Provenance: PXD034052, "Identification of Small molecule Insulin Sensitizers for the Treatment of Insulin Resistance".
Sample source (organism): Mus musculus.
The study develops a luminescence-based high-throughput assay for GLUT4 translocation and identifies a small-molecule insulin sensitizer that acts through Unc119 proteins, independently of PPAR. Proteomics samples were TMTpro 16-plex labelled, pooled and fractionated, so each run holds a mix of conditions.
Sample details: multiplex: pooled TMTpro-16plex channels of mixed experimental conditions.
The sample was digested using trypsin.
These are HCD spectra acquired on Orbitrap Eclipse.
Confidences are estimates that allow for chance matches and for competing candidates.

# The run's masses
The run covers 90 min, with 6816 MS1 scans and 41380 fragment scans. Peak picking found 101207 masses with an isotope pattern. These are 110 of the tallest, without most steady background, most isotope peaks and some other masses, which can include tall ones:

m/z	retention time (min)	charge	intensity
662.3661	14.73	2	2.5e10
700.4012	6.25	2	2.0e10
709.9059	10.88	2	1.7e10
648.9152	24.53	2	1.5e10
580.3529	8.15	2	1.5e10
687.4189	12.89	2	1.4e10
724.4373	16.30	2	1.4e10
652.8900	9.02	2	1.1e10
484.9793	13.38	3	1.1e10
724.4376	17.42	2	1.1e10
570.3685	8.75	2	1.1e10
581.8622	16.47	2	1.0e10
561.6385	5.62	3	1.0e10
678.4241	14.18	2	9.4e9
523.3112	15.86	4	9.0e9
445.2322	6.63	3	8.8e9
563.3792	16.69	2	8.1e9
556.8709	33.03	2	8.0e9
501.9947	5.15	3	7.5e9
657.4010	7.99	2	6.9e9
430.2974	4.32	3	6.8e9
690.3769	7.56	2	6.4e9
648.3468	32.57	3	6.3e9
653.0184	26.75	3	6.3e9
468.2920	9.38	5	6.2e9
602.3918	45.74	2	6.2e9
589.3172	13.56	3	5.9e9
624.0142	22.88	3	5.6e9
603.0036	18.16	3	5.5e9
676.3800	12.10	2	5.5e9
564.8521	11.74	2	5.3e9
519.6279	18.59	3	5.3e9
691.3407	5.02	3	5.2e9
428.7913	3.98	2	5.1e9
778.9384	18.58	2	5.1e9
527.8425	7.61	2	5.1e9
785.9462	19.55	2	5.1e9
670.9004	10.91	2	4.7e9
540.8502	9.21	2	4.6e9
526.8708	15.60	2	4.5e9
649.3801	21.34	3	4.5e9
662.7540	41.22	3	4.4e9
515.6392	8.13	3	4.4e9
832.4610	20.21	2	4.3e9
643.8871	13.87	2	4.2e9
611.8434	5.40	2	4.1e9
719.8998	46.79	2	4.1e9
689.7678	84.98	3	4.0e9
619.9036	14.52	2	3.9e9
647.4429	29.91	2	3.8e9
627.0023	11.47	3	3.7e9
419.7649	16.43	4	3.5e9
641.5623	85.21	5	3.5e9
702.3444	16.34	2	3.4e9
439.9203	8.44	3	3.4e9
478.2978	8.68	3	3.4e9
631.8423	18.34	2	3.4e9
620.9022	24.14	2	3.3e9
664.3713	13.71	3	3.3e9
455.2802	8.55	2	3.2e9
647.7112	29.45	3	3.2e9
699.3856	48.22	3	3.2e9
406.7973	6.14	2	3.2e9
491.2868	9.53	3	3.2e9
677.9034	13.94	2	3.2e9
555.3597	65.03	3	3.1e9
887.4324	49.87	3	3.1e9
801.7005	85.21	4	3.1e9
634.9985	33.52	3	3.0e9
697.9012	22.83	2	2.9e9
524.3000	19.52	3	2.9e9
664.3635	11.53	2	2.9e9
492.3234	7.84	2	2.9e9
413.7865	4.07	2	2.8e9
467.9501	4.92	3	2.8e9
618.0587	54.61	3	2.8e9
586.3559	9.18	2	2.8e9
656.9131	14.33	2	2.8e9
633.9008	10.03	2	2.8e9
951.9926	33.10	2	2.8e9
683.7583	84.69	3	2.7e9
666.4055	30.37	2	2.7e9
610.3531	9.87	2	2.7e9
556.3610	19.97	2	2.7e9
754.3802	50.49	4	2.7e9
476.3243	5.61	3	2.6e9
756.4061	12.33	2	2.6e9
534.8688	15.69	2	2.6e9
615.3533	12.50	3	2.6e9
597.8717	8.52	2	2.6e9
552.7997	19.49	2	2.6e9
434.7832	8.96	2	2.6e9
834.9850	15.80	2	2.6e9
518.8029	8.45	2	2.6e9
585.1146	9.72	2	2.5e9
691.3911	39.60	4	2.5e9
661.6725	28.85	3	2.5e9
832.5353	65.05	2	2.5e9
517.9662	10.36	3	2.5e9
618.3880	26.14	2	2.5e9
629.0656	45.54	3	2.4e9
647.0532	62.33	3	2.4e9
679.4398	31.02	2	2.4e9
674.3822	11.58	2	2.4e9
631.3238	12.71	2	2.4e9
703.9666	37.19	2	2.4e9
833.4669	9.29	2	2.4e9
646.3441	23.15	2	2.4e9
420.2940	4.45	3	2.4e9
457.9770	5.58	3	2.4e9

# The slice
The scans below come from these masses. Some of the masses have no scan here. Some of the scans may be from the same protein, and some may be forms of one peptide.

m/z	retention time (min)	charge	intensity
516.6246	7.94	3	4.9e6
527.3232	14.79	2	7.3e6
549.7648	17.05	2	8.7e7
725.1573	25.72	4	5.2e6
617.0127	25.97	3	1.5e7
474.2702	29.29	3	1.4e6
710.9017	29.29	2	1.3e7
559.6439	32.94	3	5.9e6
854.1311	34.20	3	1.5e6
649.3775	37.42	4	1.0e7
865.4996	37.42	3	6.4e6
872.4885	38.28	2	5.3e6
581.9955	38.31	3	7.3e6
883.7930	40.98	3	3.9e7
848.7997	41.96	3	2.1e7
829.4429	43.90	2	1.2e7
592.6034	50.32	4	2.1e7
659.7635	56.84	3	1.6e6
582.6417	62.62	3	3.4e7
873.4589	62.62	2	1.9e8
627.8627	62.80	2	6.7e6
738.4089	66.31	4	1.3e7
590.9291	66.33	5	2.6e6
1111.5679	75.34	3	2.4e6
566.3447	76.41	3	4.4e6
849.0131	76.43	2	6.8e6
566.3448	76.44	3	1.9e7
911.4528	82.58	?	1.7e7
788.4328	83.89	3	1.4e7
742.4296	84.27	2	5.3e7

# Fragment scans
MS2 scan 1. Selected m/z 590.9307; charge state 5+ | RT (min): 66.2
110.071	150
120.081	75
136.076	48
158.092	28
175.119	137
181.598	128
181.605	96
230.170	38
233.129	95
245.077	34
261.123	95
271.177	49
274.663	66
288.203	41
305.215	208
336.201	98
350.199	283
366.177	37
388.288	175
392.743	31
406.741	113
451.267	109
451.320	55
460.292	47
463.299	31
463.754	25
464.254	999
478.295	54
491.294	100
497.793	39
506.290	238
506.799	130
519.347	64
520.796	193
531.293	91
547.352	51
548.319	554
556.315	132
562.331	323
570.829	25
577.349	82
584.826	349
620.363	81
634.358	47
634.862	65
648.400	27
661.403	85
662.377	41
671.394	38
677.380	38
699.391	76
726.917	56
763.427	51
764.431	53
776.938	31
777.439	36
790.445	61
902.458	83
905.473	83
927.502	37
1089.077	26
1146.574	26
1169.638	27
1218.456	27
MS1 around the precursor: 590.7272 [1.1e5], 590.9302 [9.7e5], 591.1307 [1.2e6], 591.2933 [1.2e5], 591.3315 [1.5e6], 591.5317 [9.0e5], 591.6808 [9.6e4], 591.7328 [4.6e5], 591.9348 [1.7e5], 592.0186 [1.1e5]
Best candidate: (+304.21)-WAHLDIAGVMTNK(+304.21)DEIPYLR
Estimated probability: 0.99
Protein: Cytosol aminopeptidase (Lap3, Q9CPY7)
Fragment matches: 110.07 -> imm. H, 136.08 -> imm. Y, 158.09 -> y1-NH3, 175.12 -> y1, 233.13 -> PY-CO internal, 245.08 -> DE internal, 261.12 -> PY internal, 271.18 -> y2-NH3, 274.66 -> y4 2+, 288.20 -> y2, 305.22 -> tag ion, 350.20 -> b3 2+, 366.18 -> HLD internal, 406.74 -> b4 2+, 451.27 -> y3, 463.30 -> a1, 464.25 -> b5 2+, 491.29 -> b1, 520.80 -> b6 2+, 531.29 -> y4-NH3, 547.35 -> NK(+304.21) internal, 548.32 -> y4, 556.32 -> b7 2+, 562.33 -> b2, 584.83 -> b8 2+, 634.36 -> b9 2+, 634.86 -> b9 2+ iso1, 648.40 -> TNK(+304.21) internal, 661.40 -> y5, 662.38 -> NK(+304.21)D internal, 671.39 -> a3, 677.38 -> K(+304.21)DE internal, 699.39 -> b3, 763.43 -> TNK(+304.21)D internal, 776.94 -> y10 2+, 777.44 -> y10 2+ iso1, 790.45 -> y6, 905.47 -> y7, 927.50 -> b5

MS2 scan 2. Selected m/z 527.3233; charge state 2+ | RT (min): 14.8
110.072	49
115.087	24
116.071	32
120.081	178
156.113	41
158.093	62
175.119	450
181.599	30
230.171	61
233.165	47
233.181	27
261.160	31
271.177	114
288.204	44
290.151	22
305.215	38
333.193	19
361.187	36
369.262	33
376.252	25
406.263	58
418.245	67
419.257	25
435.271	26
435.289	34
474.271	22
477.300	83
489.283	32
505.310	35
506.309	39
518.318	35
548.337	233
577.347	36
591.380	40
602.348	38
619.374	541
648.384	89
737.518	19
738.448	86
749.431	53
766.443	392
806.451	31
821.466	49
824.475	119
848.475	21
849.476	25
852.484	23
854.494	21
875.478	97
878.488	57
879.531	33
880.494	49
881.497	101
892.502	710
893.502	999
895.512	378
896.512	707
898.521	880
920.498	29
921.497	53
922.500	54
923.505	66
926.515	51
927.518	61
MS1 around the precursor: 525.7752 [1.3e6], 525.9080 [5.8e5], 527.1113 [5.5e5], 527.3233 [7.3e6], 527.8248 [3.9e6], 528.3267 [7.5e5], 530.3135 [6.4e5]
Best candidate: (+304.21)-TAAAFLR
Estimated probability: 0.99
Protein: Cytosol aminopeptidase (Lap3, Q9CPY7)
Fragment matches: 120.08 -> imm. F, 158.09 -> y1-NH3, 175.12 -> y1, 271.18 -> y2-NH3, 288.20 -> y2, 290.15 -> AAF internal, 305.22 -> tag ion, 361.19 -> AAAF internal, 406.26 -> b1, 418.25 -> y3-NH3, 435.27 -> y3, 477.30 -> b2, 489.28 -> y4-NH3, 506.31 -> y4, 518.32 -> precursor-H2O 2+, 548.34 -> b3, 577.35 -> y5, 591.38 -> a4, 619.37 -> b4, 648.38 -> y6, 738.45 -> a5, 766.44 -> b5, 879.53 -> b6

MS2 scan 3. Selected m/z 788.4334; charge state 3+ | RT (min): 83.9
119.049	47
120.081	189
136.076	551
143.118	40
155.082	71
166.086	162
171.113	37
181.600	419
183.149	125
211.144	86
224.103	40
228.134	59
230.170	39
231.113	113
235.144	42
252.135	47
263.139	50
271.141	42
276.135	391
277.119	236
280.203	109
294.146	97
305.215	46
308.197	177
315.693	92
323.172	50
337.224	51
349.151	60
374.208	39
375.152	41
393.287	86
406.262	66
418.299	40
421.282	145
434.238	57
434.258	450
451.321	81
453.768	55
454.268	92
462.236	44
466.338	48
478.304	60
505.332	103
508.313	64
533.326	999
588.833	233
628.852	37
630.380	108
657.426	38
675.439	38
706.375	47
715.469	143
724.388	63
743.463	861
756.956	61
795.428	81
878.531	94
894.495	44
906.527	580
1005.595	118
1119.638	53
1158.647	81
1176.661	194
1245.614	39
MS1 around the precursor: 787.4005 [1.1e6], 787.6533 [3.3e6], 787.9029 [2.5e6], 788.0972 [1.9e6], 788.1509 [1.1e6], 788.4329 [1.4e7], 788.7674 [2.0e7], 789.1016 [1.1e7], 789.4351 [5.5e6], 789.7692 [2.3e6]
Best candidate: (+304.21)-EVPLYVNGPPIISSEAVQF
Estimated probability: 0.99
Protein: Kin of IRRE-like protein 1 (Kirrel1, Q80W68)
Fragment matches: 120.08 -> imm. F, 136.08 -> imm. Y, 143.12 -> AV-CO internal, 155.08 -> GP internal, 166.09 -> y1, 171.11 -> AV internal, 183.15 -> PL-CO internal, 211.14 -> PL internal, 228.13 -> VQ internal, 235.14 -> YV-CO internal, 252.14 -> GPP internal, 263.14 -> YV internal, 271.14 -> VNG internal, 276.14 -> y2-H2O, 277.12 -> y2-NH3, 294.15 -> y2, 305.22 -> tag ion, 308.20 -> PPI internal, 374.21 -> PLY internal, 375.15 -> SSEA internal, 406.26 -> a1, 421.28 -> PPII internal, 434.26 -> b1, 505.33 -> a2, 508.31 -> PPIIS internal, 533.33 -> b2, 630.38 -> b3, 715.47 -> a4, 743.46 -> b4, 878.53 -> a5, 906.53 -> b5, 1005.60 -> b6, 1119.64 -> b7, 1158.65 -> b8-H2O, 1176.66 -> b8

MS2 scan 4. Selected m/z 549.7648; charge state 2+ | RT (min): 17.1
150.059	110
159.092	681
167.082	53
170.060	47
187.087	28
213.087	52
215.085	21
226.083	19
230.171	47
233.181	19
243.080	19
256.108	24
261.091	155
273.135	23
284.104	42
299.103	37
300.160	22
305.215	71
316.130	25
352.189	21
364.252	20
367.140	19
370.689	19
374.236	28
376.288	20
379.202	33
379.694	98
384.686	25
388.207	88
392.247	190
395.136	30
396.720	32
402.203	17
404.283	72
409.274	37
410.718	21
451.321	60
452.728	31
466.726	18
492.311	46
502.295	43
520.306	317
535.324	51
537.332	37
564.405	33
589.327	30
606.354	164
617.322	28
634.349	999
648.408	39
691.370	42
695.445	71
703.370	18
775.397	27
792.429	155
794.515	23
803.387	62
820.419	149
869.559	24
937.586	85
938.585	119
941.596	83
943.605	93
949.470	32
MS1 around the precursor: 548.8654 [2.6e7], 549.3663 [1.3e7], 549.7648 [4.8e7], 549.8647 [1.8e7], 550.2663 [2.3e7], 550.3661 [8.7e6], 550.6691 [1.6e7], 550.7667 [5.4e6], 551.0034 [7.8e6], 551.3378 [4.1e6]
Best candidate: no reliable match

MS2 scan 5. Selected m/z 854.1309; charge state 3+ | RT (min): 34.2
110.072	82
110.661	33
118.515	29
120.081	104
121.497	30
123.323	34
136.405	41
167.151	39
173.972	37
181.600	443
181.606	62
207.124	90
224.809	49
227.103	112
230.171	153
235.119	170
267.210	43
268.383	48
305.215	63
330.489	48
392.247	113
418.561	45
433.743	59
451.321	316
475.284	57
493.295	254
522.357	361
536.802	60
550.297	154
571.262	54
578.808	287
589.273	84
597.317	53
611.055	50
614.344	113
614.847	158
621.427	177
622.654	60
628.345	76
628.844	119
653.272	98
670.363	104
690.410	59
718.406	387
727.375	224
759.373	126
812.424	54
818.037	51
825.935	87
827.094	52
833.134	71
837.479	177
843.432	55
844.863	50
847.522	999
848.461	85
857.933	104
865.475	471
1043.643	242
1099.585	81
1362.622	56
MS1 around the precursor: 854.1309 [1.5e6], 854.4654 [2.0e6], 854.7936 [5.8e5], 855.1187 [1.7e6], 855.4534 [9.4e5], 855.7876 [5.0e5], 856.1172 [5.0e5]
Best candidate: (+304.21)-STPQFPHGVM(+15.99)DPVPEVAK(+304.21)
Estimated probability: 0.99
Protein: Sphingosine-1-phosphate lyase 1 (Sgpl1, Q8R0X7)
Fragment matches: 110.07 -> imm. H, 120.08 -> imm. F, 207.12 -> PH-CO internal, 227.10 -> PE internal, 235.12 -> PH internal, 305.22 -> tag ion, 392.25 -> b1, 451.32 -> y1, 475.28 -> b2-H2O, 493.30 -> b2, 522.36 -> y2, 550.30 -> b7 2+, 578.81 -> b8 2+, 621.43 -> y3, 628.35 -> b9 2+, 653.27 -> PHGVM(+15.99)D internal, 690.41 -> a4, 718.41 -> b4, 759.37 -> b11 2+, 837.48 -> a5, 847.52 -> y5, 848.46 -> y13 2+, 865.48 -> b5, 1043.64 -> y7, 1099.59 -> b7

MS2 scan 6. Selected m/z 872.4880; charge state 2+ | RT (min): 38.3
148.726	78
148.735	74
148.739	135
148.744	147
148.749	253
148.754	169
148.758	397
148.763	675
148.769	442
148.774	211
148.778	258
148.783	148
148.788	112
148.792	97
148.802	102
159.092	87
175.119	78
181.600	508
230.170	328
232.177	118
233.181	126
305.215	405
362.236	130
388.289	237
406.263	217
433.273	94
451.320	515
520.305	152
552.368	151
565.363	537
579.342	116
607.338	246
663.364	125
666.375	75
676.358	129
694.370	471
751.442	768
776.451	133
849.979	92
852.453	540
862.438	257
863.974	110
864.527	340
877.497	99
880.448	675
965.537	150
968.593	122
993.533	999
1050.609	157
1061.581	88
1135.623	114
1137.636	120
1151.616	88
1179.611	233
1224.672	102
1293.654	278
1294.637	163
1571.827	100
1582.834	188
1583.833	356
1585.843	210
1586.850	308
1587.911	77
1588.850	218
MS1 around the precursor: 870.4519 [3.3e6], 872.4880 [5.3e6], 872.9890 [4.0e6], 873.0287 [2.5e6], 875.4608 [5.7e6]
Best candidate: (+304.21)-TNSSWLWNK(+304.21)
Estimated probability: 0.99
Protein: Cytosol aminopeptidase (Lap3, Q9CPY7)
Fragment matches: 159.09 -> imm. W, 305.22 -> tag ion, 406.26 -> b1, 451.32 -> y1, 520.31 -> b2, 565.36 -> y2, 579.34 -> a3, 607.34 -> b3, 666.38 -> a4, 676.36 -> b4-H2O, 694.37 -> b4, 751.44 -> y3, 852.45 -> a5, 862.44 -> b5-H2O, 863.97 -> precursor-NH3 2+, 864.53 -> y4, 880.45 -> b5, 965.54 -> a6, 993.53 -> b6, 1050.61 -> y5, 1137.64 -> y6, 1151.62 -> a7, 1179.61 -> b7, 1224.67 -> y7, 1293.65 -> b8

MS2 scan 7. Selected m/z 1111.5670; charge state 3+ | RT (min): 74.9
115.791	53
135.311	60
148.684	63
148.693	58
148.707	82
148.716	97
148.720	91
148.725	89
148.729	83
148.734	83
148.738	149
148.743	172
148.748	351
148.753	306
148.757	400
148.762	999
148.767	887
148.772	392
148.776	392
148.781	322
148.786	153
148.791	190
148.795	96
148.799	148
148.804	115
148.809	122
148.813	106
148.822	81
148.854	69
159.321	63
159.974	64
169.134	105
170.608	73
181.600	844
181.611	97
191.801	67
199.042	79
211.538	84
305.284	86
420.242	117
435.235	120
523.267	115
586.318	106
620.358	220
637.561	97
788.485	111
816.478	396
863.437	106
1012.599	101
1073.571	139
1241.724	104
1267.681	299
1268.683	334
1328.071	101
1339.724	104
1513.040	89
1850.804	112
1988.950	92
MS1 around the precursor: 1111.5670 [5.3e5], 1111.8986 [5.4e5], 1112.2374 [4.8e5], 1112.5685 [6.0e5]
Best candidate: (+304.21)-N(+0.98)SLPVPVLETYNSC(+57.02)DAPPPLNNLSPYR
Estimated probability: 0.90
Protein: Actin-binding protein WASF2 (Wasf2, Q8BH43)
Fragment matches: 420.24 -> b1, 435.24 -> y3, 620.36 -> b3, 788.49 -> a5, 816.48 -> b5, 863.44 -> y7, 1012.60 -> b7, 1073.57 -> y9, 1267.68 -> y11, 1268.68 -> y11 iso1

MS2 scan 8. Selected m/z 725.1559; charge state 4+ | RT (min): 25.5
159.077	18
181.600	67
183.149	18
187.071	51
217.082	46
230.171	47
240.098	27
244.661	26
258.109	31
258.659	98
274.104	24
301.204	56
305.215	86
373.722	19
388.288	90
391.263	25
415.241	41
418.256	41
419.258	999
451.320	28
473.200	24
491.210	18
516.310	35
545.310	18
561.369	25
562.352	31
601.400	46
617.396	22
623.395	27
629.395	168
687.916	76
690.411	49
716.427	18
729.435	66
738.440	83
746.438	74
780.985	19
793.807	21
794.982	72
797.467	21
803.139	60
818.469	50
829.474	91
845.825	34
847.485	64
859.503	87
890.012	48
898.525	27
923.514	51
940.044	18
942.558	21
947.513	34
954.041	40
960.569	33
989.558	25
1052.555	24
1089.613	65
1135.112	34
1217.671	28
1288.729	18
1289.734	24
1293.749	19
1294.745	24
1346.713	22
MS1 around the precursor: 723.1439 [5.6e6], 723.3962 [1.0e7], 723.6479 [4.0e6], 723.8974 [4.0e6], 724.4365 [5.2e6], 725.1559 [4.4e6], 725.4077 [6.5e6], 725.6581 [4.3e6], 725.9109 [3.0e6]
Best candidate: (+304.21)-NPLPSK(+304.21)ETIEQEK(+304.21)QAGES
Estimated probability: 0.99
Protein: Thymosin beta-4 (Tmsb4x, P20065)
Fragment matches: 159.08 -> GE-CO internal, 187.07 -> GE internal, 217.08 -> y2-H2O, 240.10 -> EQ-H2O internal, 258.11 -> EQ internal, 274.10 -> y3-H2O, 305.22 -> tag ion, 391.26 -> a1, 419.26 -> b1, 473.20 -> y5-H2O, 491.21 -> y5, 516.31 -> b2, 561.37 -> K(+304.21)Q internal, 562.35 -> K(+304.21)E internal, 601.40 -> a3, 617.40 -> PSK(+304.21) internal, 623.40 -> b6 2+, 629.40 -> b3, 687.92 -> b7 2+, 690.41 -> QEK(+304.21) internal, 729.44 -> b8-H2O 2+, 738.44 -> b8 2+, 746.44 -> PSK(+304.21)E internal, 794.98 -> b9 2+, 803.14 -> b13 3+, 818.47 -> QEK(+304.21)Q internal, 845.83 -> b14 3+, 847.49 -> PSK(+304.21)ET internal, 859.50 -> b10 2+, 923.51 -> y6, 960.57 -> PSK(+304.21)ETI internal, 1052.56 -> y7, 1135.11 -> y15 2+, 1294.75 -> b15-H2O 2+

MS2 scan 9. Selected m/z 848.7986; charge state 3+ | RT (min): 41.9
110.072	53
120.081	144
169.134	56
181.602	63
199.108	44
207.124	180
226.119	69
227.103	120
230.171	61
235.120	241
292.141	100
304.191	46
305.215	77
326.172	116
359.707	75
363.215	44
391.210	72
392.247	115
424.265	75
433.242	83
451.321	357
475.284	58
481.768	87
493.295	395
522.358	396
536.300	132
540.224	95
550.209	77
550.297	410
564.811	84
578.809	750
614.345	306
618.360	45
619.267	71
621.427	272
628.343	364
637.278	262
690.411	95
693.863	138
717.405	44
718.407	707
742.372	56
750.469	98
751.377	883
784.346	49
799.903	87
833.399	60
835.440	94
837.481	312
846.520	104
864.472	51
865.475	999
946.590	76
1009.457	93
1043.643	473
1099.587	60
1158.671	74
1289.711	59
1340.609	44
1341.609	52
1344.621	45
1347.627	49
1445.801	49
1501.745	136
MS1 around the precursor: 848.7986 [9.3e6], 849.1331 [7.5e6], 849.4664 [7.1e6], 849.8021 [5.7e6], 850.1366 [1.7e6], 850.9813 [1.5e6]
Compared with scan 5, the neutral mass is about 16.00 Da lighter. The peaks in common include scan 5's b7, b7 2+, b8 2+, b9 2+, y1, y2, y3 and y7. Moved by the same mass, divided by the ion's charge: scan 5's b11 2+ to 751.38.
Best candidate: (+304.21)-STPQFPHGVMDPVPEVAK(+304.21)
Estimated probability: 0.99
Protein: Sphingosine-1-phosphate lyase 1 (Sgpl1, Q8R0X7)
Fragment matches: 110.07 -> imm. H, 120.08 -> imm. F, 199.11 -> TP internal, 207.12 -> PH-CO internal, 226.12 -> PQ internal, 227.10 -> PE internal, 235.12 -> PH internal, 292.14 -> PHG internal, 305.22 -> tag ion, 326.17 -> VPE internal, 391.21 -> PHGV internal, 392.25 -> b1, 424.27 -> y5 2+, 451.32 -> y1, 475.28 -> b2-H2O, 493.30 -> b2, 522.36 -> y2, 550.30 -> b7 2+, 578.81 -> b8 2+, 621.43 -> y3, 628.34 -> b9 2+, 637.28 -> PHGVMD internal, 690.41 -> a4, 693.86 -> b10 2+, 718.41 -> b4, 742.37 -> b11-H2O 2+, 750.47 -> y4, 751.38 -> b11 2+, 799.90 -> b12 2+, 837.48 -> a5, 865.48 -> b5, 946.59 -> y6, 1043.64 -> y7, 1099.59 -> b7, 1158.67 -> y8, 1289.71 -> y9, 1445.80 -> y11, 1501.75 -> b11

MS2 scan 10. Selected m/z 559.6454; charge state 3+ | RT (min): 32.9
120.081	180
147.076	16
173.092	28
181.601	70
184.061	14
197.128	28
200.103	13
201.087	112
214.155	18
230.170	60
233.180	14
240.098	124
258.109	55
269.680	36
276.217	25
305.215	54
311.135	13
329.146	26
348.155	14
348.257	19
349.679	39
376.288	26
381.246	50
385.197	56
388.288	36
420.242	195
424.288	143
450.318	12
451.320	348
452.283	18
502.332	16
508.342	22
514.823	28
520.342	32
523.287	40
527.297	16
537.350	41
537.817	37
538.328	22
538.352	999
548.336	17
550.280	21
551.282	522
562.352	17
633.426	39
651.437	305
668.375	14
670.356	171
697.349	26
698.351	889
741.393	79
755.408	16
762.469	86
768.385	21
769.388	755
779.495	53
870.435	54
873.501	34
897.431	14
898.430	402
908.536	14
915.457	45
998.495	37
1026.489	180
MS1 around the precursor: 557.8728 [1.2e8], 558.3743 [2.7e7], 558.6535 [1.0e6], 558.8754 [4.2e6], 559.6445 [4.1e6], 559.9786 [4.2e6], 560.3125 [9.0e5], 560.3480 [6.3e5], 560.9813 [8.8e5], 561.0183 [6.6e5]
Best candidate: (+304.21)-DMFAEQLSK(+304.21)
Estimated probability: 0.99
Protein: A kinase anchor protein 11 (Akap11, E9Q777)
Fragment matches: 120.08 -> imm. F, 173.09 -> AE-CO internal, 201.09 -> AE internal, 240.10 -> EQ-H2O internal, 258.11 -> EQ internal, 269.68 -> y2 2+, 305.22 -> tag ion, 311.14 -> AEQ-H2O internal, 329.15 -> AEQ internal, 348.16 -> FAE internal, 381.25 -> y4-H2O 2+, 420.24 -> b1, 451.32 -> y1, 520.34 -> y2-H2O, 523.29 -> a2, 538.35 -> y2, 551.28 -> b2, 633.43 -> y3-H2O, 651.44 -> y3, 670.36 -> a3, 698.35 -> b3, 741.39 -> a4, 762.47 -> y4-NH3, 769.39 -> b4, 779.50 -> y4, 870.44 -> a5, 898.43 -> b5, 908.54 -> y5, 998.50 -> a6, 1026.49 -> b6

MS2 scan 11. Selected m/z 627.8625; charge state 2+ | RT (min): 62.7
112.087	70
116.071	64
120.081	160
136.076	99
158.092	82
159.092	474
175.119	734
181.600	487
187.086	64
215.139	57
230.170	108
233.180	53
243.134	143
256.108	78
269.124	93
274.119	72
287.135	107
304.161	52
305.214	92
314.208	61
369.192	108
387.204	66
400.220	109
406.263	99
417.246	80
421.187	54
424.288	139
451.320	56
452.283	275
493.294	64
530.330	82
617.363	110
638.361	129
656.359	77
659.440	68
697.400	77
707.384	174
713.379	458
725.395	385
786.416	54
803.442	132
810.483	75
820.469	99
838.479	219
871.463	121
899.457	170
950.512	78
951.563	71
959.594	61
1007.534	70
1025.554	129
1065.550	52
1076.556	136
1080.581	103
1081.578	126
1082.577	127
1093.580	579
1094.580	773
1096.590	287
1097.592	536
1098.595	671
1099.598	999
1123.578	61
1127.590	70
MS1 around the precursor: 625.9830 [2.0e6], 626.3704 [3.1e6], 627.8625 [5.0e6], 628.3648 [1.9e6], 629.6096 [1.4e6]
Best candidate: (+304.21)-FWSLLER
Estimated probability: 0.99
Protein: Cytosolic endo-beta-N-acetylglucosaminidase (Engase, Q8BX80)
Fragment matches: 112.09 -> imm. R-NH3, 120.08 -> imm. F, 158.09 -> y1-NH3, 159.09 -> imm. W, 175.12 -> y1, 287.14 -> y2-NH3, 304.16 -> y2, 305.21 -> tag ion, 314.21 -> SLL internal, 369.19 -> WSL-H2O internal, 387.20 -> WSL internal, 400.22 -> y3-NH3, 417.25 -> y3, 424.29 -> a1, 452.28 -> b1, 530.33 -> y4, 617.36 -> y5, 638.36 -> b2, 697.40 -> a3, 707.38 -> b3-H2O, 725.40 -> b3, 786.42 -> y6-NH3, 803.44 -> y6, 810.48 -> a4, 820.47 -> b4-H2O, 838.48 -> b4, 951.56 -> b5

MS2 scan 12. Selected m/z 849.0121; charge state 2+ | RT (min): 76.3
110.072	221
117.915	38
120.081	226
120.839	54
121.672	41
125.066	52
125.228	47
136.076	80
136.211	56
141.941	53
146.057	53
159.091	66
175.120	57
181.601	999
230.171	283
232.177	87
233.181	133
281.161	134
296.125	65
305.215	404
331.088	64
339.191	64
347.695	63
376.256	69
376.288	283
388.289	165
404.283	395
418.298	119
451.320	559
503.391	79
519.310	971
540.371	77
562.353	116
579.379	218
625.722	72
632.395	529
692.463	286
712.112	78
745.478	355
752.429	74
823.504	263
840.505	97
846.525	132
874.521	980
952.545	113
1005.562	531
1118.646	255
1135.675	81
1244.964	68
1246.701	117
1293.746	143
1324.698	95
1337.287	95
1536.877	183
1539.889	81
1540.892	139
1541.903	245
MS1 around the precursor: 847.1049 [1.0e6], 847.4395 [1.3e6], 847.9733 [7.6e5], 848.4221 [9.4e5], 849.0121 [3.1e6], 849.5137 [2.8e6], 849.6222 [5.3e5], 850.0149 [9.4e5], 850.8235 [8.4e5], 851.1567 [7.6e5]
Best candidate: (+304.21)-VDILEMLQK(+304.21)
Estimated probability: 0.99
Protein: Eukaryotic translation initiation factor 4E transporter (Eif4enif1, Q9EST3)
Fragment matches: 305.22 -> tag ion, 376.29 -> a1, 404.28 -> b1, 451.32 -> y1, 519.31 -> b2, 562.35 -> y2-NH3, 579.38 -> y2, 632.40 -> b3, 692.46 -> y3, 745.48 -> b4, 823.50 -> y4, 840.51 -> precursor-NH3 2+, 846.53 -> a5, 874.52 -> b5, 952.55 -> y5, 1005.56 -> b6, 1118.65 -> b7, 1246.70 -> b8, 1293.75 -> y8

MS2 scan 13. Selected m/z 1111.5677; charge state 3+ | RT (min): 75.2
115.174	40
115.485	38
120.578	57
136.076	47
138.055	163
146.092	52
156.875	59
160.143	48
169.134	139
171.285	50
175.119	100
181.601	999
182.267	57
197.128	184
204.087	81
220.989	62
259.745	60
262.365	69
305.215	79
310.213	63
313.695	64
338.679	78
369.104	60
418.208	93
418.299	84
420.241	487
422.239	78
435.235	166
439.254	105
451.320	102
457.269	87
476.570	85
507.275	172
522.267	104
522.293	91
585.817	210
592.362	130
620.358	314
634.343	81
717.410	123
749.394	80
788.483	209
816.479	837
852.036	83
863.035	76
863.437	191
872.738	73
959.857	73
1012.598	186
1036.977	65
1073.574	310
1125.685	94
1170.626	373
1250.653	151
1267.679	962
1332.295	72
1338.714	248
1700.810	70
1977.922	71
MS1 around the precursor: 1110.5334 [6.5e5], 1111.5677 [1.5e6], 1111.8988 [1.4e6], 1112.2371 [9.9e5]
Same precursor as scan 7 and at about the same time. Recurring here: scan 7's b1, b3, b5, b7, y3, y7, y9 and y11.
Best candidate: (+304.21)-N(+0.98)SLPVPVLETYNSC(+57.02)DAPPPLNNLSPYR
Estimated probability: 0.99
Protein: Actin-binding protein WASF2 (Wasf2, Q8BH43)
Fragment matches: 136.08 -> imm. Y, 169.13 -> PV-CO internal, 175.12 -> y1, 197.13 -> PV internal, 305.22 -> tag ion, 310.21 -> LPV internal, 418.21 -> y3-NH3, 420.24 -> b1, 422.24 -> PPLN internal, 435.24 -> y3, 439.25 -> PVLE internal, 507.28 -> b2, 522.27 -> y4, 585.82 -> y10 2+, 592.36 -> a3, 620.36 -> b3, 634.34 -> y11 2+, 717.41 -> b4, 749.39 -> y6, 788.48 -> a5, 816.48 -> b5, 863.44 -> y7, 1012.60 -> b7, 1073.57 -> y9, 1125.69 -> b8, 1170.63 -> y10, 1250.65 -> y11-NH3, 1267.68 -> y11, 1338.71 -> y12, 1700.81 -> y15, 1977.92 -> y17

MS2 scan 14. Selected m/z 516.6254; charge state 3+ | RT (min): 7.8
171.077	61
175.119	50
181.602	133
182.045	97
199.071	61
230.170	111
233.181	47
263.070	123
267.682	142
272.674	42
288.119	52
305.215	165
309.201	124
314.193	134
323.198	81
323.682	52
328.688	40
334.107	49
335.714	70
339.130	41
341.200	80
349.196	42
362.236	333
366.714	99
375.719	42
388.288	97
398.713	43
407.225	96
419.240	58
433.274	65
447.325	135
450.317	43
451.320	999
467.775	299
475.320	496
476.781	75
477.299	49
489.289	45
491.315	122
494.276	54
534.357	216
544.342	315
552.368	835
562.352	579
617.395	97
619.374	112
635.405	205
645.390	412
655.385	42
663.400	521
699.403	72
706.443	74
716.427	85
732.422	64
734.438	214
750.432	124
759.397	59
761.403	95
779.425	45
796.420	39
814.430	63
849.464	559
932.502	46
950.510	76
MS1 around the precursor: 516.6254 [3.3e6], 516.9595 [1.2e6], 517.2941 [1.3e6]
Best candidate: (+304.21)-GLSTADM(+15.99)TK(+304.21)
Estimated probability: 0.99
Protein: Cytosol aminopeptidase (Lap3, Q9CPY7)
Fragment matches: 263.07 -> DM(+15.99) internal, 267.68 -> y2-H2O 2+, 288.12 -> TAD internal, 305.22 -> tag ion, 334.11 -> ADM(+15.99) internal, 341.20 -> y3-H2O 2+, 362.24 -> b1, 398.71 -> y4-H2O 2+, 447.33 -> a2, 451.32 -> y1, 475.32 -> b2, 534.36 -> a3, 544.34 -> b3-H2O, 552.37 -> y2, 562.35 -> b3, 635.41 -> a4, 645.39 -> b4-H2O, 663.40 -> b4, 699.40 -> y3, 706.44 -> a5, 716.43 -> b5-H2O, 734.44 -> b5, 750.43 -> y4-CH4SO, 796.42 -> y4-H2O, 814.43 -> y4, 849.46 -> b6, 932.50 -> b7-CH4SO

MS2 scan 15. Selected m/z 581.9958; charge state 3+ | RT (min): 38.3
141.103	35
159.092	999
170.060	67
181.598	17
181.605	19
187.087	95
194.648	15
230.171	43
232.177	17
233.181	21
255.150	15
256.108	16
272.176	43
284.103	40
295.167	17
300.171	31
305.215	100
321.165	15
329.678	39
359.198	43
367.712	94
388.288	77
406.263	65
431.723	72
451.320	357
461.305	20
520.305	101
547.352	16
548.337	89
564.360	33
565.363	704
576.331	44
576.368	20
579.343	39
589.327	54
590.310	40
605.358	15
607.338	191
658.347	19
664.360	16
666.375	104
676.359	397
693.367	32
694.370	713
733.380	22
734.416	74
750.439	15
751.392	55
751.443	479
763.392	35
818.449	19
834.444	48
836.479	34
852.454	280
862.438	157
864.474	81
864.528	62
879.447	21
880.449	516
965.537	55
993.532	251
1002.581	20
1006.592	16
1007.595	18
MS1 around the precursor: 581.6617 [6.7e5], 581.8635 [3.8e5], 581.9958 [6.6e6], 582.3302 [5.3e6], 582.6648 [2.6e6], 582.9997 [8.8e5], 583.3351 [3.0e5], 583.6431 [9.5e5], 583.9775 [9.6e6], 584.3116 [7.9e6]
Same neutral mass as scan 6, in a different charge state and at about the same time. Recurring here: scan 6's b3, b4, b5, b6, y1, y2, y3 and y4.
Best candidate: (+304.21)-TNSSWLWNK(+304.21)
Estimated probability: 0.99
Protein: Cytosol aminopeptidase (Lap3, Q9CPY7)
Fragment matches: 159.09 -> imm. W, 272.18 -> WL-CO internal, 300.17 -> WL internal, 305.22 -> tag ion, 367.71 -> y3-NH3 2+, 406.26 -> b1, 451.32 -> y1, 520.31 -> b2, 547.35 -> y2-H2O, 548.34 -> y2-NH3, 565.36 -> y2, 579.34 -> a3, 589.33 -> b3-H2O, 590.31 -> b3-NH3, 607.34 -> b3, 666.38 -> a4, 676.36 -> b4-H2O, 694.37 -> b4, 734.42 -> y3-NH3, 751.44 -> y3, 852.45 -> a5, 862.44 -> b5-H2O, 864.53 -> y4, 880.45 -> b5, 965.54 -> a6, 993.53 -> b6

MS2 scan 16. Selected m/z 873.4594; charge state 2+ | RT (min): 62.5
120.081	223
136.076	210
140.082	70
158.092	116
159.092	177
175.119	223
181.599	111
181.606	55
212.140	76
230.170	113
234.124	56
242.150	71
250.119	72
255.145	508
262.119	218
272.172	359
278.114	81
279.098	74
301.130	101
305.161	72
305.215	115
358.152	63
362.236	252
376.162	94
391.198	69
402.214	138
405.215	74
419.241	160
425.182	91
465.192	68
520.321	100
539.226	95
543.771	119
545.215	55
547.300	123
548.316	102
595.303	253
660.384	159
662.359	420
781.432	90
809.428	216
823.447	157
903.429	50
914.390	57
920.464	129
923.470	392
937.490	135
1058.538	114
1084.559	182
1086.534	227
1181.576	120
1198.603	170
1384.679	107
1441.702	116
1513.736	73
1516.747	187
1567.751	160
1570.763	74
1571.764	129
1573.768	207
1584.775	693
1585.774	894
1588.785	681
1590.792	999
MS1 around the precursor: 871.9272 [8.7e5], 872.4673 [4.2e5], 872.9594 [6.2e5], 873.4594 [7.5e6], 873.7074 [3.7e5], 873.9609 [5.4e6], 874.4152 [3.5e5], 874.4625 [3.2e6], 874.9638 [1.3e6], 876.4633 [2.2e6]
Best candidate: (+304.21)-GWNFNYLQFPR
Estimated probability: 0.99
Protein: Sphingosine-1-phosphate lyase 1 (Sgpl1, Q8R0X7)
Fragment matches: 120.08 -> imm. F, 136.08 -> imm. Y, 158.09 -> y1-NH3, 159.09 -> imm. W, 175.12 -> y1, 234.12 -> NF-CO internal, 242.15 -> LQ internal, 250.12 -> NY-CO internal, 255.15 -> y2-NH3, 262.12 -> NF internal, 272.17 -> y2, 278.11 -> NY internal, 301.13 -> WN internal, 305.22 -> tag ion, 362.24 -> b1, 376.16 -> NFN internal, 391.20 -> NYL internal, 402.21 -> y3-NH3, 405.22 -> YLQ internal, 419.24 -> y3, 425.18 -> FNY internal, 520.32 -> a2, 539.23 -> NFNY internal, 547.30 -> y4, 548.32 -> b2, 660.38 -> y5, 662.36 -> b3, 781.43 -> a4, 809.43 -> b4, 823.45 -> y6, 920.46 -> y7-NH3, 923.47 -> b5, 937.49 -> y7, 1058.54 -> a6, 1084.56 -> y8, 1086.53 -> b6, 1181.58 -> y9-NH3, 1198.60 -> y9, 1384.68 -> y10

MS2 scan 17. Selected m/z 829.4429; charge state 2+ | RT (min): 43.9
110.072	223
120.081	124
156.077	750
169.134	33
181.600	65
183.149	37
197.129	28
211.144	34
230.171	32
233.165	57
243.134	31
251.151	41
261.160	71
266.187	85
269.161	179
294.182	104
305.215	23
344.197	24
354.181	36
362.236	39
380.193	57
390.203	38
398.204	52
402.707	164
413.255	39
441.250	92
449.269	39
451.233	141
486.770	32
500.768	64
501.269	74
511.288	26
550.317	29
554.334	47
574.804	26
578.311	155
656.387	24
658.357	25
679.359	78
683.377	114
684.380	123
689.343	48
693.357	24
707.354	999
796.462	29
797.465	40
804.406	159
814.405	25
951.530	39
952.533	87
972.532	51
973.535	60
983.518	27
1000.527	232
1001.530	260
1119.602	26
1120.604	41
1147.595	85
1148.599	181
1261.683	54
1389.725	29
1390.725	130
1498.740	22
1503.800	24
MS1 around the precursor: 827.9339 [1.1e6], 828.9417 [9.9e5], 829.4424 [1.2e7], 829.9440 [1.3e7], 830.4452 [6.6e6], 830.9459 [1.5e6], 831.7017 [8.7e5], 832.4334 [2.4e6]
Best candidate: (+304.21)-GSEEPPVFLEIH
Estimated probability: 0.99
Protein: Cytosol aminopeptidase (Lap3, Q9CPY7)
Fragment matches: 110.07 -> imm. H, 120.08 -> imm. F, 156.08 -> y1, 169.13 -> PV-CO internal, 197.13 -> PV internal, 233.17 -> FL-CO internal, 243.13 -> LE internal, 251.15 -> y2-H2O, 261.16 -> FL internal, 269.16 -> y2, 294.18 -> PPV internal, 305.22 -> tag ion, 344.20 -> PVF internal, 362.24 -> b1, 380.19 -> y3-H2O, 390.20 -> FLE internal, 398.20 -> y3, 441.25 -> PPVF internal, 449.27 -> b2, 511.29 -> y4, 550.32 -> a3, 554.33 -> PPVFL internal, 578.31 -> b3, 658.36 -> y5, 679.36 -> a4, 683.38 -> PPVFLE internal, 689.34 -> b4-H2O, 707.35 -> b4, 804.41 -> b5, 951.53 -> y8, 972.53 -> a7, 973.54 -> a7 iso1, 1000.53 -> b7, 1001.53 -> b7 iso1, 1119.60 -> a8, 1147.60 -> b8, 1389.73 -> b10

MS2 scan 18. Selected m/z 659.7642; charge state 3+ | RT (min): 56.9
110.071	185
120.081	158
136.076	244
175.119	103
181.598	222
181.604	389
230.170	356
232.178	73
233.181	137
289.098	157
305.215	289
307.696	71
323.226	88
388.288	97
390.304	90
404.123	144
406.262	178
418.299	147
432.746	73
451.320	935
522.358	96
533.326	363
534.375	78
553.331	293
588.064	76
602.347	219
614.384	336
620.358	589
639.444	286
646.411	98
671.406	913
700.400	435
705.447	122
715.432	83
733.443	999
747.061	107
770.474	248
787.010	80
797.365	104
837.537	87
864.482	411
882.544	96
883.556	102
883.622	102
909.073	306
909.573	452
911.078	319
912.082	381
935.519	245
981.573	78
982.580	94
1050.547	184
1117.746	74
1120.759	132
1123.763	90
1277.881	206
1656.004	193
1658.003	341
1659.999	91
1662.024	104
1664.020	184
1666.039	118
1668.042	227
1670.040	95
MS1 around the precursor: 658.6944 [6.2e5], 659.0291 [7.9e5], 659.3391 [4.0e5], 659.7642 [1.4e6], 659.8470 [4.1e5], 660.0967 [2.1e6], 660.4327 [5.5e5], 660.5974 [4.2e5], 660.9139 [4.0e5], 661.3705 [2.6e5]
Best candidate: (+304.21)-TFFPLALK(+304.21)K(+304.21)
Estimated probability: 0.99
Protein: Zinc finger C2HC domain-containing protein 1A (Zc2hc1a, Q8BJH1)
Fragment matches: 120.08 -> imm. F, 305.22 -> tag ion, 406.26 -> b1, 451.32 -> y1, 534.38 -> y4 2+, 553.33 -> b2, 639.44 -> y6 2+, 700.40 -> b3, 883.62 -> y2, 981.57 -> b6, 982.58 -> b6 iso1, 1277.88 -> y6

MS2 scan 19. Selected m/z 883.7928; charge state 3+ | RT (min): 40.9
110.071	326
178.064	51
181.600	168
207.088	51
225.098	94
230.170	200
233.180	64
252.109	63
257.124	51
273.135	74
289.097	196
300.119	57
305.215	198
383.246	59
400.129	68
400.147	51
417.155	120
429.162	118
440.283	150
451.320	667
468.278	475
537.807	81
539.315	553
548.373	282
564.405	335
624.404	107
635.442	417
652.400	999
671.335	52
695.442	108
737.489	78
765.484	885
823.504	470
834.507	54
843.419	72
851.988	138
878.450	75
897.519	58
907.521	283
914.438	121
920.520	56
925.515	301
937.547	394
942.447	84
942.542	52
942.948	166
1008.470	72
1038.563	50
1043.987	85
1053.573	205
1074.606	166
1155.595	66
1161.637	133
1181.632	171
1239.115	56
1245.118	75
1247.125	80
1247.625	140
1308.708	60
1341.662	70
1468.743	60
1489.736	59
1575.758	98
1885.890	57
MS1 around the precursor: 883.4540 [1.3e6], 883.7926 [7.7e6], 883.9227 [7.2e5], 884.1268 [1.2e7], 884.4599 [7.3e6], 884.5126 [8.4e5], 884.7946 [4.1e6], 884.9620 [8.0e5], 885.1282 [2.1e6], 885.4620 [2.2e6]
Best candidate: (+304.21)-YALIC(+57.02)QQC(+57.02)FSHNGMALK(+304.21)
Estimated probability: 0.99
Protein: Endoplasmic reticulum junction formation protein lunapark (Lnpk, Q7TQ95)
Fragment matches: 110.07 -> imm. H, 207.09 -> SH-H2O internal, 225.10 -> SH internal, 252.11 -> HN internal, 257.12 -> QQ internal, 289.10 -> C(+57.02)Q internal, 305.22 -> tag ion, 417.16 -> C(+57.02)QQ internal, 440.28 -> a1, 451.32 -> y1, 468.28 -> b1, 537.81 -> y7 2+, 539.32 -> b2, 564.41 -> y2, 624.40 -> a3, 635.44 -> y3, 652.40 -> b3, 737.49 -> a4, 765.48 -> b4, 823.50 -> y5, 897.52 -> a5, 920.52 -> y6-NH3, 925.52 -> b5, 937.55 -> y6, 942.45 -> b13 2+, 942.95 -> y13 2+, 1053.57 -> b6, 1074.61 -> y7, 1161.64 -> y8, 1181.63 -> b7, 1308.71 -> y9, 1341.66 -> b8, 1468.74 -> y10, 1575.76 -> b10

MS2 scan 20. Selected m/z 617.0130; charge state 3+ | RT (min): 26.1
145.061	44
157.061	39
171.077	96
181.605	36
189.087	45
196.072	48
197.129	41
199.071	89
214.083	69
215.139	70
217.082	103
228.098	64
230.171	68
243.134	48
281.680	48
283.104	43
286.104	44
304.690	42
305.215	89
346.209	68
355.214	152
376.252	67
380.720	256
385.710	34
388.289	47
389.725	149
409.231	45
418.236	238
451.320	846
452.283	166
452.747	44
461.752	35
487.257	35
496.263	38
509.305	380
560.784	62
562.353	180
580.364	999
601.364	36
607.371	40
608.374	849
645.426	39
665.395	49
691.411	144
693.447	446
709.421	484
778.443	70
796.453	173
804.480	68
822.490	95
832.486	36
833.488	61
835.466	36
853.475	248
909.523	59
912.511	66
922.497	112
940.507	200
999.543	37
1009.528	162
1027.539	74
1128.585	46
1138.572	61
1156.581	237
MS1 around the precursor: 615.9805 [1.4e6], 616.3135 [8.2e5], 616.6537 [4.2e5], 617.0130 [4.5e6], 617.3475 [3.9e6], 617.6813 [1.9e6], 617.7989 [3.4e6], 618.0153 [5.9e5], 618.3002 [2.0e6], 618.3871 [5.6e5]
Best candidate: (+304.21)-FGVTSGSSELEK(+304.21)
Estimated probability: 0.99
Protein: COMM domain-containing protein 7 (Commd7, Q8BG94)
Fragment matches: 145.06 -> SG internal, 171.08 -> TS-H2O internal, 189.09 -> TS internal, 199.07 -> SE-H2O internal, 215.14 -> EL-CO internal, 217.08 -> SE internal, 243.13 -> EL internal, 281.68 -> y2-H2O 2+, 305.22 -> tag ion, 451.32 -> y1, 452.28 -> b1, 509.31 -> b2, 562.35 -> y2-H2O, 580.36 -> y2, 608.37 -> b3, 691.41 -> b4-H2O, 693.45 -> y3, 709.42 -> b4, 778.44 -> b5-H2O, 796.45 -> b5, 804.48 -> y4-H2O, 822.49 -> y4, 835.47 -> b6-H2O, 853.48 -> b6, 909.52 -> y5, 912.51 -> a7, 922.50 -> b7-H2O, 940.51 -> b7, 999.54 -> a8, 1009.53 -> b8-H2O, 1027.54 -> b8, 1128.59 -> a9, 1138.57 -> b9-H2O, 1156.58 -> b9

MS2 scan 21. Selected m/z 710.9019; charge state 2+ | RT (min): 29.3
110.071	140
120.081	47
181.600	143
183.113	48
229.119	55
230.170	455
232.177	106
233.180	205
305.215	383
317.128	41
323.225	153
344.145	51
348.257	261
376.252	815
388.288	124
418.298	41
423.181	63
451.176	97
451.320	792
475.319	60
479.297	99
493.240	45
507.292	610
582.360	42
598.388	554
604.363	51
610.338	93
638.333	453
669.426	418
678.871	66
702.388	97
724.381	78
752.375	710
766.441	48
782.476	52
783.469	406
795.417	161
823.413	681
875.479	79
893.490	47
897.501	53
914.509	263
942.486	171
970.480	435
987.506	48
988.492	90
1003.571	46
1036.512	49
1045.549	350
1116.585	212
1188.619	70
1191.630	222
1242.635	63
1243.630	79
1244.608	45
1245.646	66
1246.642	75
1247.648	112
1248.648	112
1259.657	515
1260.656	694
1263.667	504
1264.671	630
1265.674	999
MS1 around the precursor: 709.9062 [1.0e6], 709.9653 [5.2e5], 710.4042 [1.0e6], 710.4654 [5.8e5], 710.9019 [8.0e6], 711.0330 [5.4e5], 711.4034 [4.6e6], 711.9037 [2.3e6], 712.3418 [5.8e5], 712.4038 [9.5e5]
Best candidate: (+304.21)-AMMNAFK(+304.21)
Estimated probability: 0.99
Protein: Transcription initiation factor IIB (Gtf2b, P62915)
Fragment matches: 120.08 -> imm. F, 305.22 -> tag ion, 317.13 -> MNA internal, 348.26 -> a1, 376.25 -> b1, 451.32 -> y1, 479.30 -> a2, 507.29 -> b2, 598.39 -> y2, 610.34 -> a3, 638.33 -> b3, 669.43 -> y3, 702.39 -> precursor-NH3 2+, 724.38 -> a4, 752.38 -> b4, 766.44 -> y4-NH3, 783.47 -> y4, 795.42 -> a5, 823.41 -> b5, 914.51 -> y5, 942.49 -> a6, 970.48 -> b6, 1045.55 -> y6

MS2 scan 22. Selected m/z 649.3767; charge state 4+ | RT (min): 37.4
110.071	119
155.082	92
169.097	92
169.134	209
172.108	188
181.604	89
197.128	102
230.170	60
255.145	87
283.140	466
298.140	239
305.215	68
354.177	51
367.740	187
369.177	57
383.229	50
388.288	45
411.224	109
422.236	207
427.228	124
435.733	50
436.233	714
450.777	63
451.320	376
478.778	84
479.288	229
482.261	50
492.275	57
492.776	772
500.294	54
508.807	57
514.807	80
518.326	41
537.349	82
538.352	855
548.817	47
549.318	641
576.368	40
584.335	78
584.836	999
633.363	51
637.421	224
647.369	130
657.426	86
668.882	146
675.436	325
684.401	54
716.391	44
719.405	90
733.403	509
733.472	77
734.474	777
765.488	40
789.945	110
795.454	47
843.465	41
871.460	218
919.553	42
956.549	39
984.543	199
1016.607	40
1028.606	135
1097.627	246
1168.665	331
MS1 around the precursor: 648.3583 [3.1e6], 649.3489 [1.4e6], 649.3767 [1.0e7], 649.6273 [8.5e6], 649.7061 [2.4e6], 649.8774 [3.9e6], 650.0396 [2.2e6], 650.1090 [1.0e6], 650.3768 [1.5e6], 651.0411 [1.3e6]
Best candidate: (+304.21)-NVESHLLAPAEIPGQPVSK(+304.21)
Estimated probability: 0.99
Protein: Eukaryotic translation initiation factor 4E transporter (Eif4enif1, Q9EST3)
Fragment matches: 110.07 -> imm. H, 155.08 -> PG internal, 169.10 -> AP internal, 169.13 -> PV-CO internal, 197.13 -> PV internal, 283.14 -> PGQ internal, 298.14 -> PAE internal, 305.22 -> tag ion, 367.74 -> y4 2+, 369.18 -> APAE internal, 411.22 -> PAEI internal, 427.23 -> b5-H2O 2+, 436.23 -> b5 2+, 451.32 -> y1, 492.78 -> b6 2+, 500.29 -> y7-NH3 2+, 508.81 -> y7 2+, 518.33 -> b2, 538.35 -> y2, 549.32 -> b7 2+, 584.84 -> b8 2+, 633.36 -> b9 2+, 637.42 -> y3, 647.37 -> b3, 668.88 -> b10 2+, 716.39 -> b4-H2O, 733.40 -> b11 2+, 734.47 -> y4, 789.95 -> b12 2+, 843.47 -> a5, 871.46 -> b5, 919.55 -> y6, 956.55 -> a6, 984.54 -> b6, 1016.61 -> y7, 1097.63 -> b7, 1168.67 -> b8

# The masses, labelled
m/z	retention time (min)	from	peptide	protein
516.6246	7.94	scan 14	(+304.21)-GLSTADM(+15.99)TK(+304.21)	Lap3
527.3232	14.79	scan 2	(+304.21)-TAAAFLR	Lap3
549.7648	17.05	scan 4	unlabelled	-
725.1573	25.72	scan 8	(+304.21)-NPLPSK(+304.21)ETIEQEK(+304.21)QAGES	Tmsb4x
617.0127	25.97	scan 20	(+304.21)-FGVTSGSSELEK(+304.21)	Commd7
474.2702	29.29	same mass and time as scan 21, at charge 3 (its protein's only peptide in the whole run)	(+304.21)-AMMNAFK(+304.21)	Gtf2b (rests on one peptide)
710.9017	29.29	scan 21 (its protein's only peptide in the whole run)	(+304.21)-AMMNAFK(+304.21)	Gtf2b (rests on one peptide)
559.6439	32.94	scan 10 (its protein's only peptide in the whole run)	(+304.21)-DMFAEQLSK(+304.21)	Akap11 (rests on one peptide)
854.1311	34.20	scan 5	(+304.21)-STPQFPHGVM(+15.99)DPVPEVAK(+304.21)	Sgpl1
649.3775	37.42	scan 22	(+304.21)-NVESHLLAPAEIPGQPVSK(+304.21)	Eif4enif1
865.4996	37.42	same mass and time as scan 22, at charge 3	(+304.21)-NVESHLLAPAEIPGQPVSK(+304.21)	Eif4enif1
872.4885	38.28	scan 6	(+304.21)-TNSSWLWNK(+304.21)	Lap3
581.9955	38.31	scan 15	(+304.21)-TNSSWLWNK(+304.21)	Lap3
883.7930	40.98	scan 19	(+304.21)-YALIC(+57.02)QQC(+57.02)FSHNGMALK(+304.21)	Lnpk
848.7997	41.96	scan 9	(+304.21)-STPQFPHGVMDPVPEVAK(+304.21)	Sgpl1
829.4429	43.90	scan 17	(+304.21)-GSEEPPVFLEIH	Lap3
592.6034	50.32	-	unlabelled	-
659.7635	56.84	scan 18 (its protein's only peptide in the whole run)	(+304.21)-TFFPLALK(+304.21)K(+304.21)	Zc2hc1a (rests on one peptide)
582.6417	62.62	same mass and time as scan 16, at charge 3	(+304.21)-GWNFNYLQFPR	Sgpl1
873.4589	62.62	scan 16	(+304.21)-GWNFNYLQFPR	Sgpl1
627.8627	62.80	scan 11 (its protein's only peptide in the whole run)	(+304.21)-FWSLLER	Engase (rests on one peptide)
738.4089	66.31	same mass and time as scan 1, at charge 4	(+304.21)-WAHLDIAGVMTNK(+304.21)DEIPYLR	Lap3
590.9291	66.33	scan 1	(+304.21)-WAHLDIAGVMTNK(+304.21)DEIPYLR	Lap3
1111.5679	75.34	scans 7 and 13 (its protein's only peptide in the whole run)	(+304.21)-N(+0.98)SLPVPVLETYNSC(+57.02)DAPPPLNNLSPYR	Wasf2 (rests on one peptide)
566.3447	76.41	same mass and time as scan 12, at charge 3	(+304.21)-VDILEMLQK(+304.21)	Eif4enif1
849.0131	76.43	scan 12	(+304.21)-VDILEMLQK(+304.21)	Eif4enif1
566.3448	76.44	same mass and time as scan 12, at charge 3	(+304.21)-VDILEMLQK(+304.21)	Eif4enif1
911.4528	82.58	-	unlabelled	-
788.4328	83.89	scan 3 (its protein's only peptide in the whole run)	(+304.21)-EVPLYVNGPPIISSEAVQF	Kirrel1 (rests on one peptide)
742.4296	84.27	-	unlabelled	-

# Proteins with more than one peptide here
- Scans 1, 2, 6, 14, 15 and 17: 5 peptides of Cytosol aminopeptidase (Lap3, Q9CPY7). These scans cover residues 26-34, 254-265, 409-417, 463-469 and 477-496 of its 519 residues.
- Scans 5, 9 and 16: 2 peptides of Sphingosine-1-phosphate lyase 1 (Sgpl1, Q8R0X7). These scans cover residues 286-303 and 471-481 of its 568 residues.
- Scans 12 and 22: 2 peptides of Eukaryotic translation initiation factor 4E transporter (Eif4enif1, Q9EST3). These scans cover residues 395-403 and 505-523 of its 983 residues.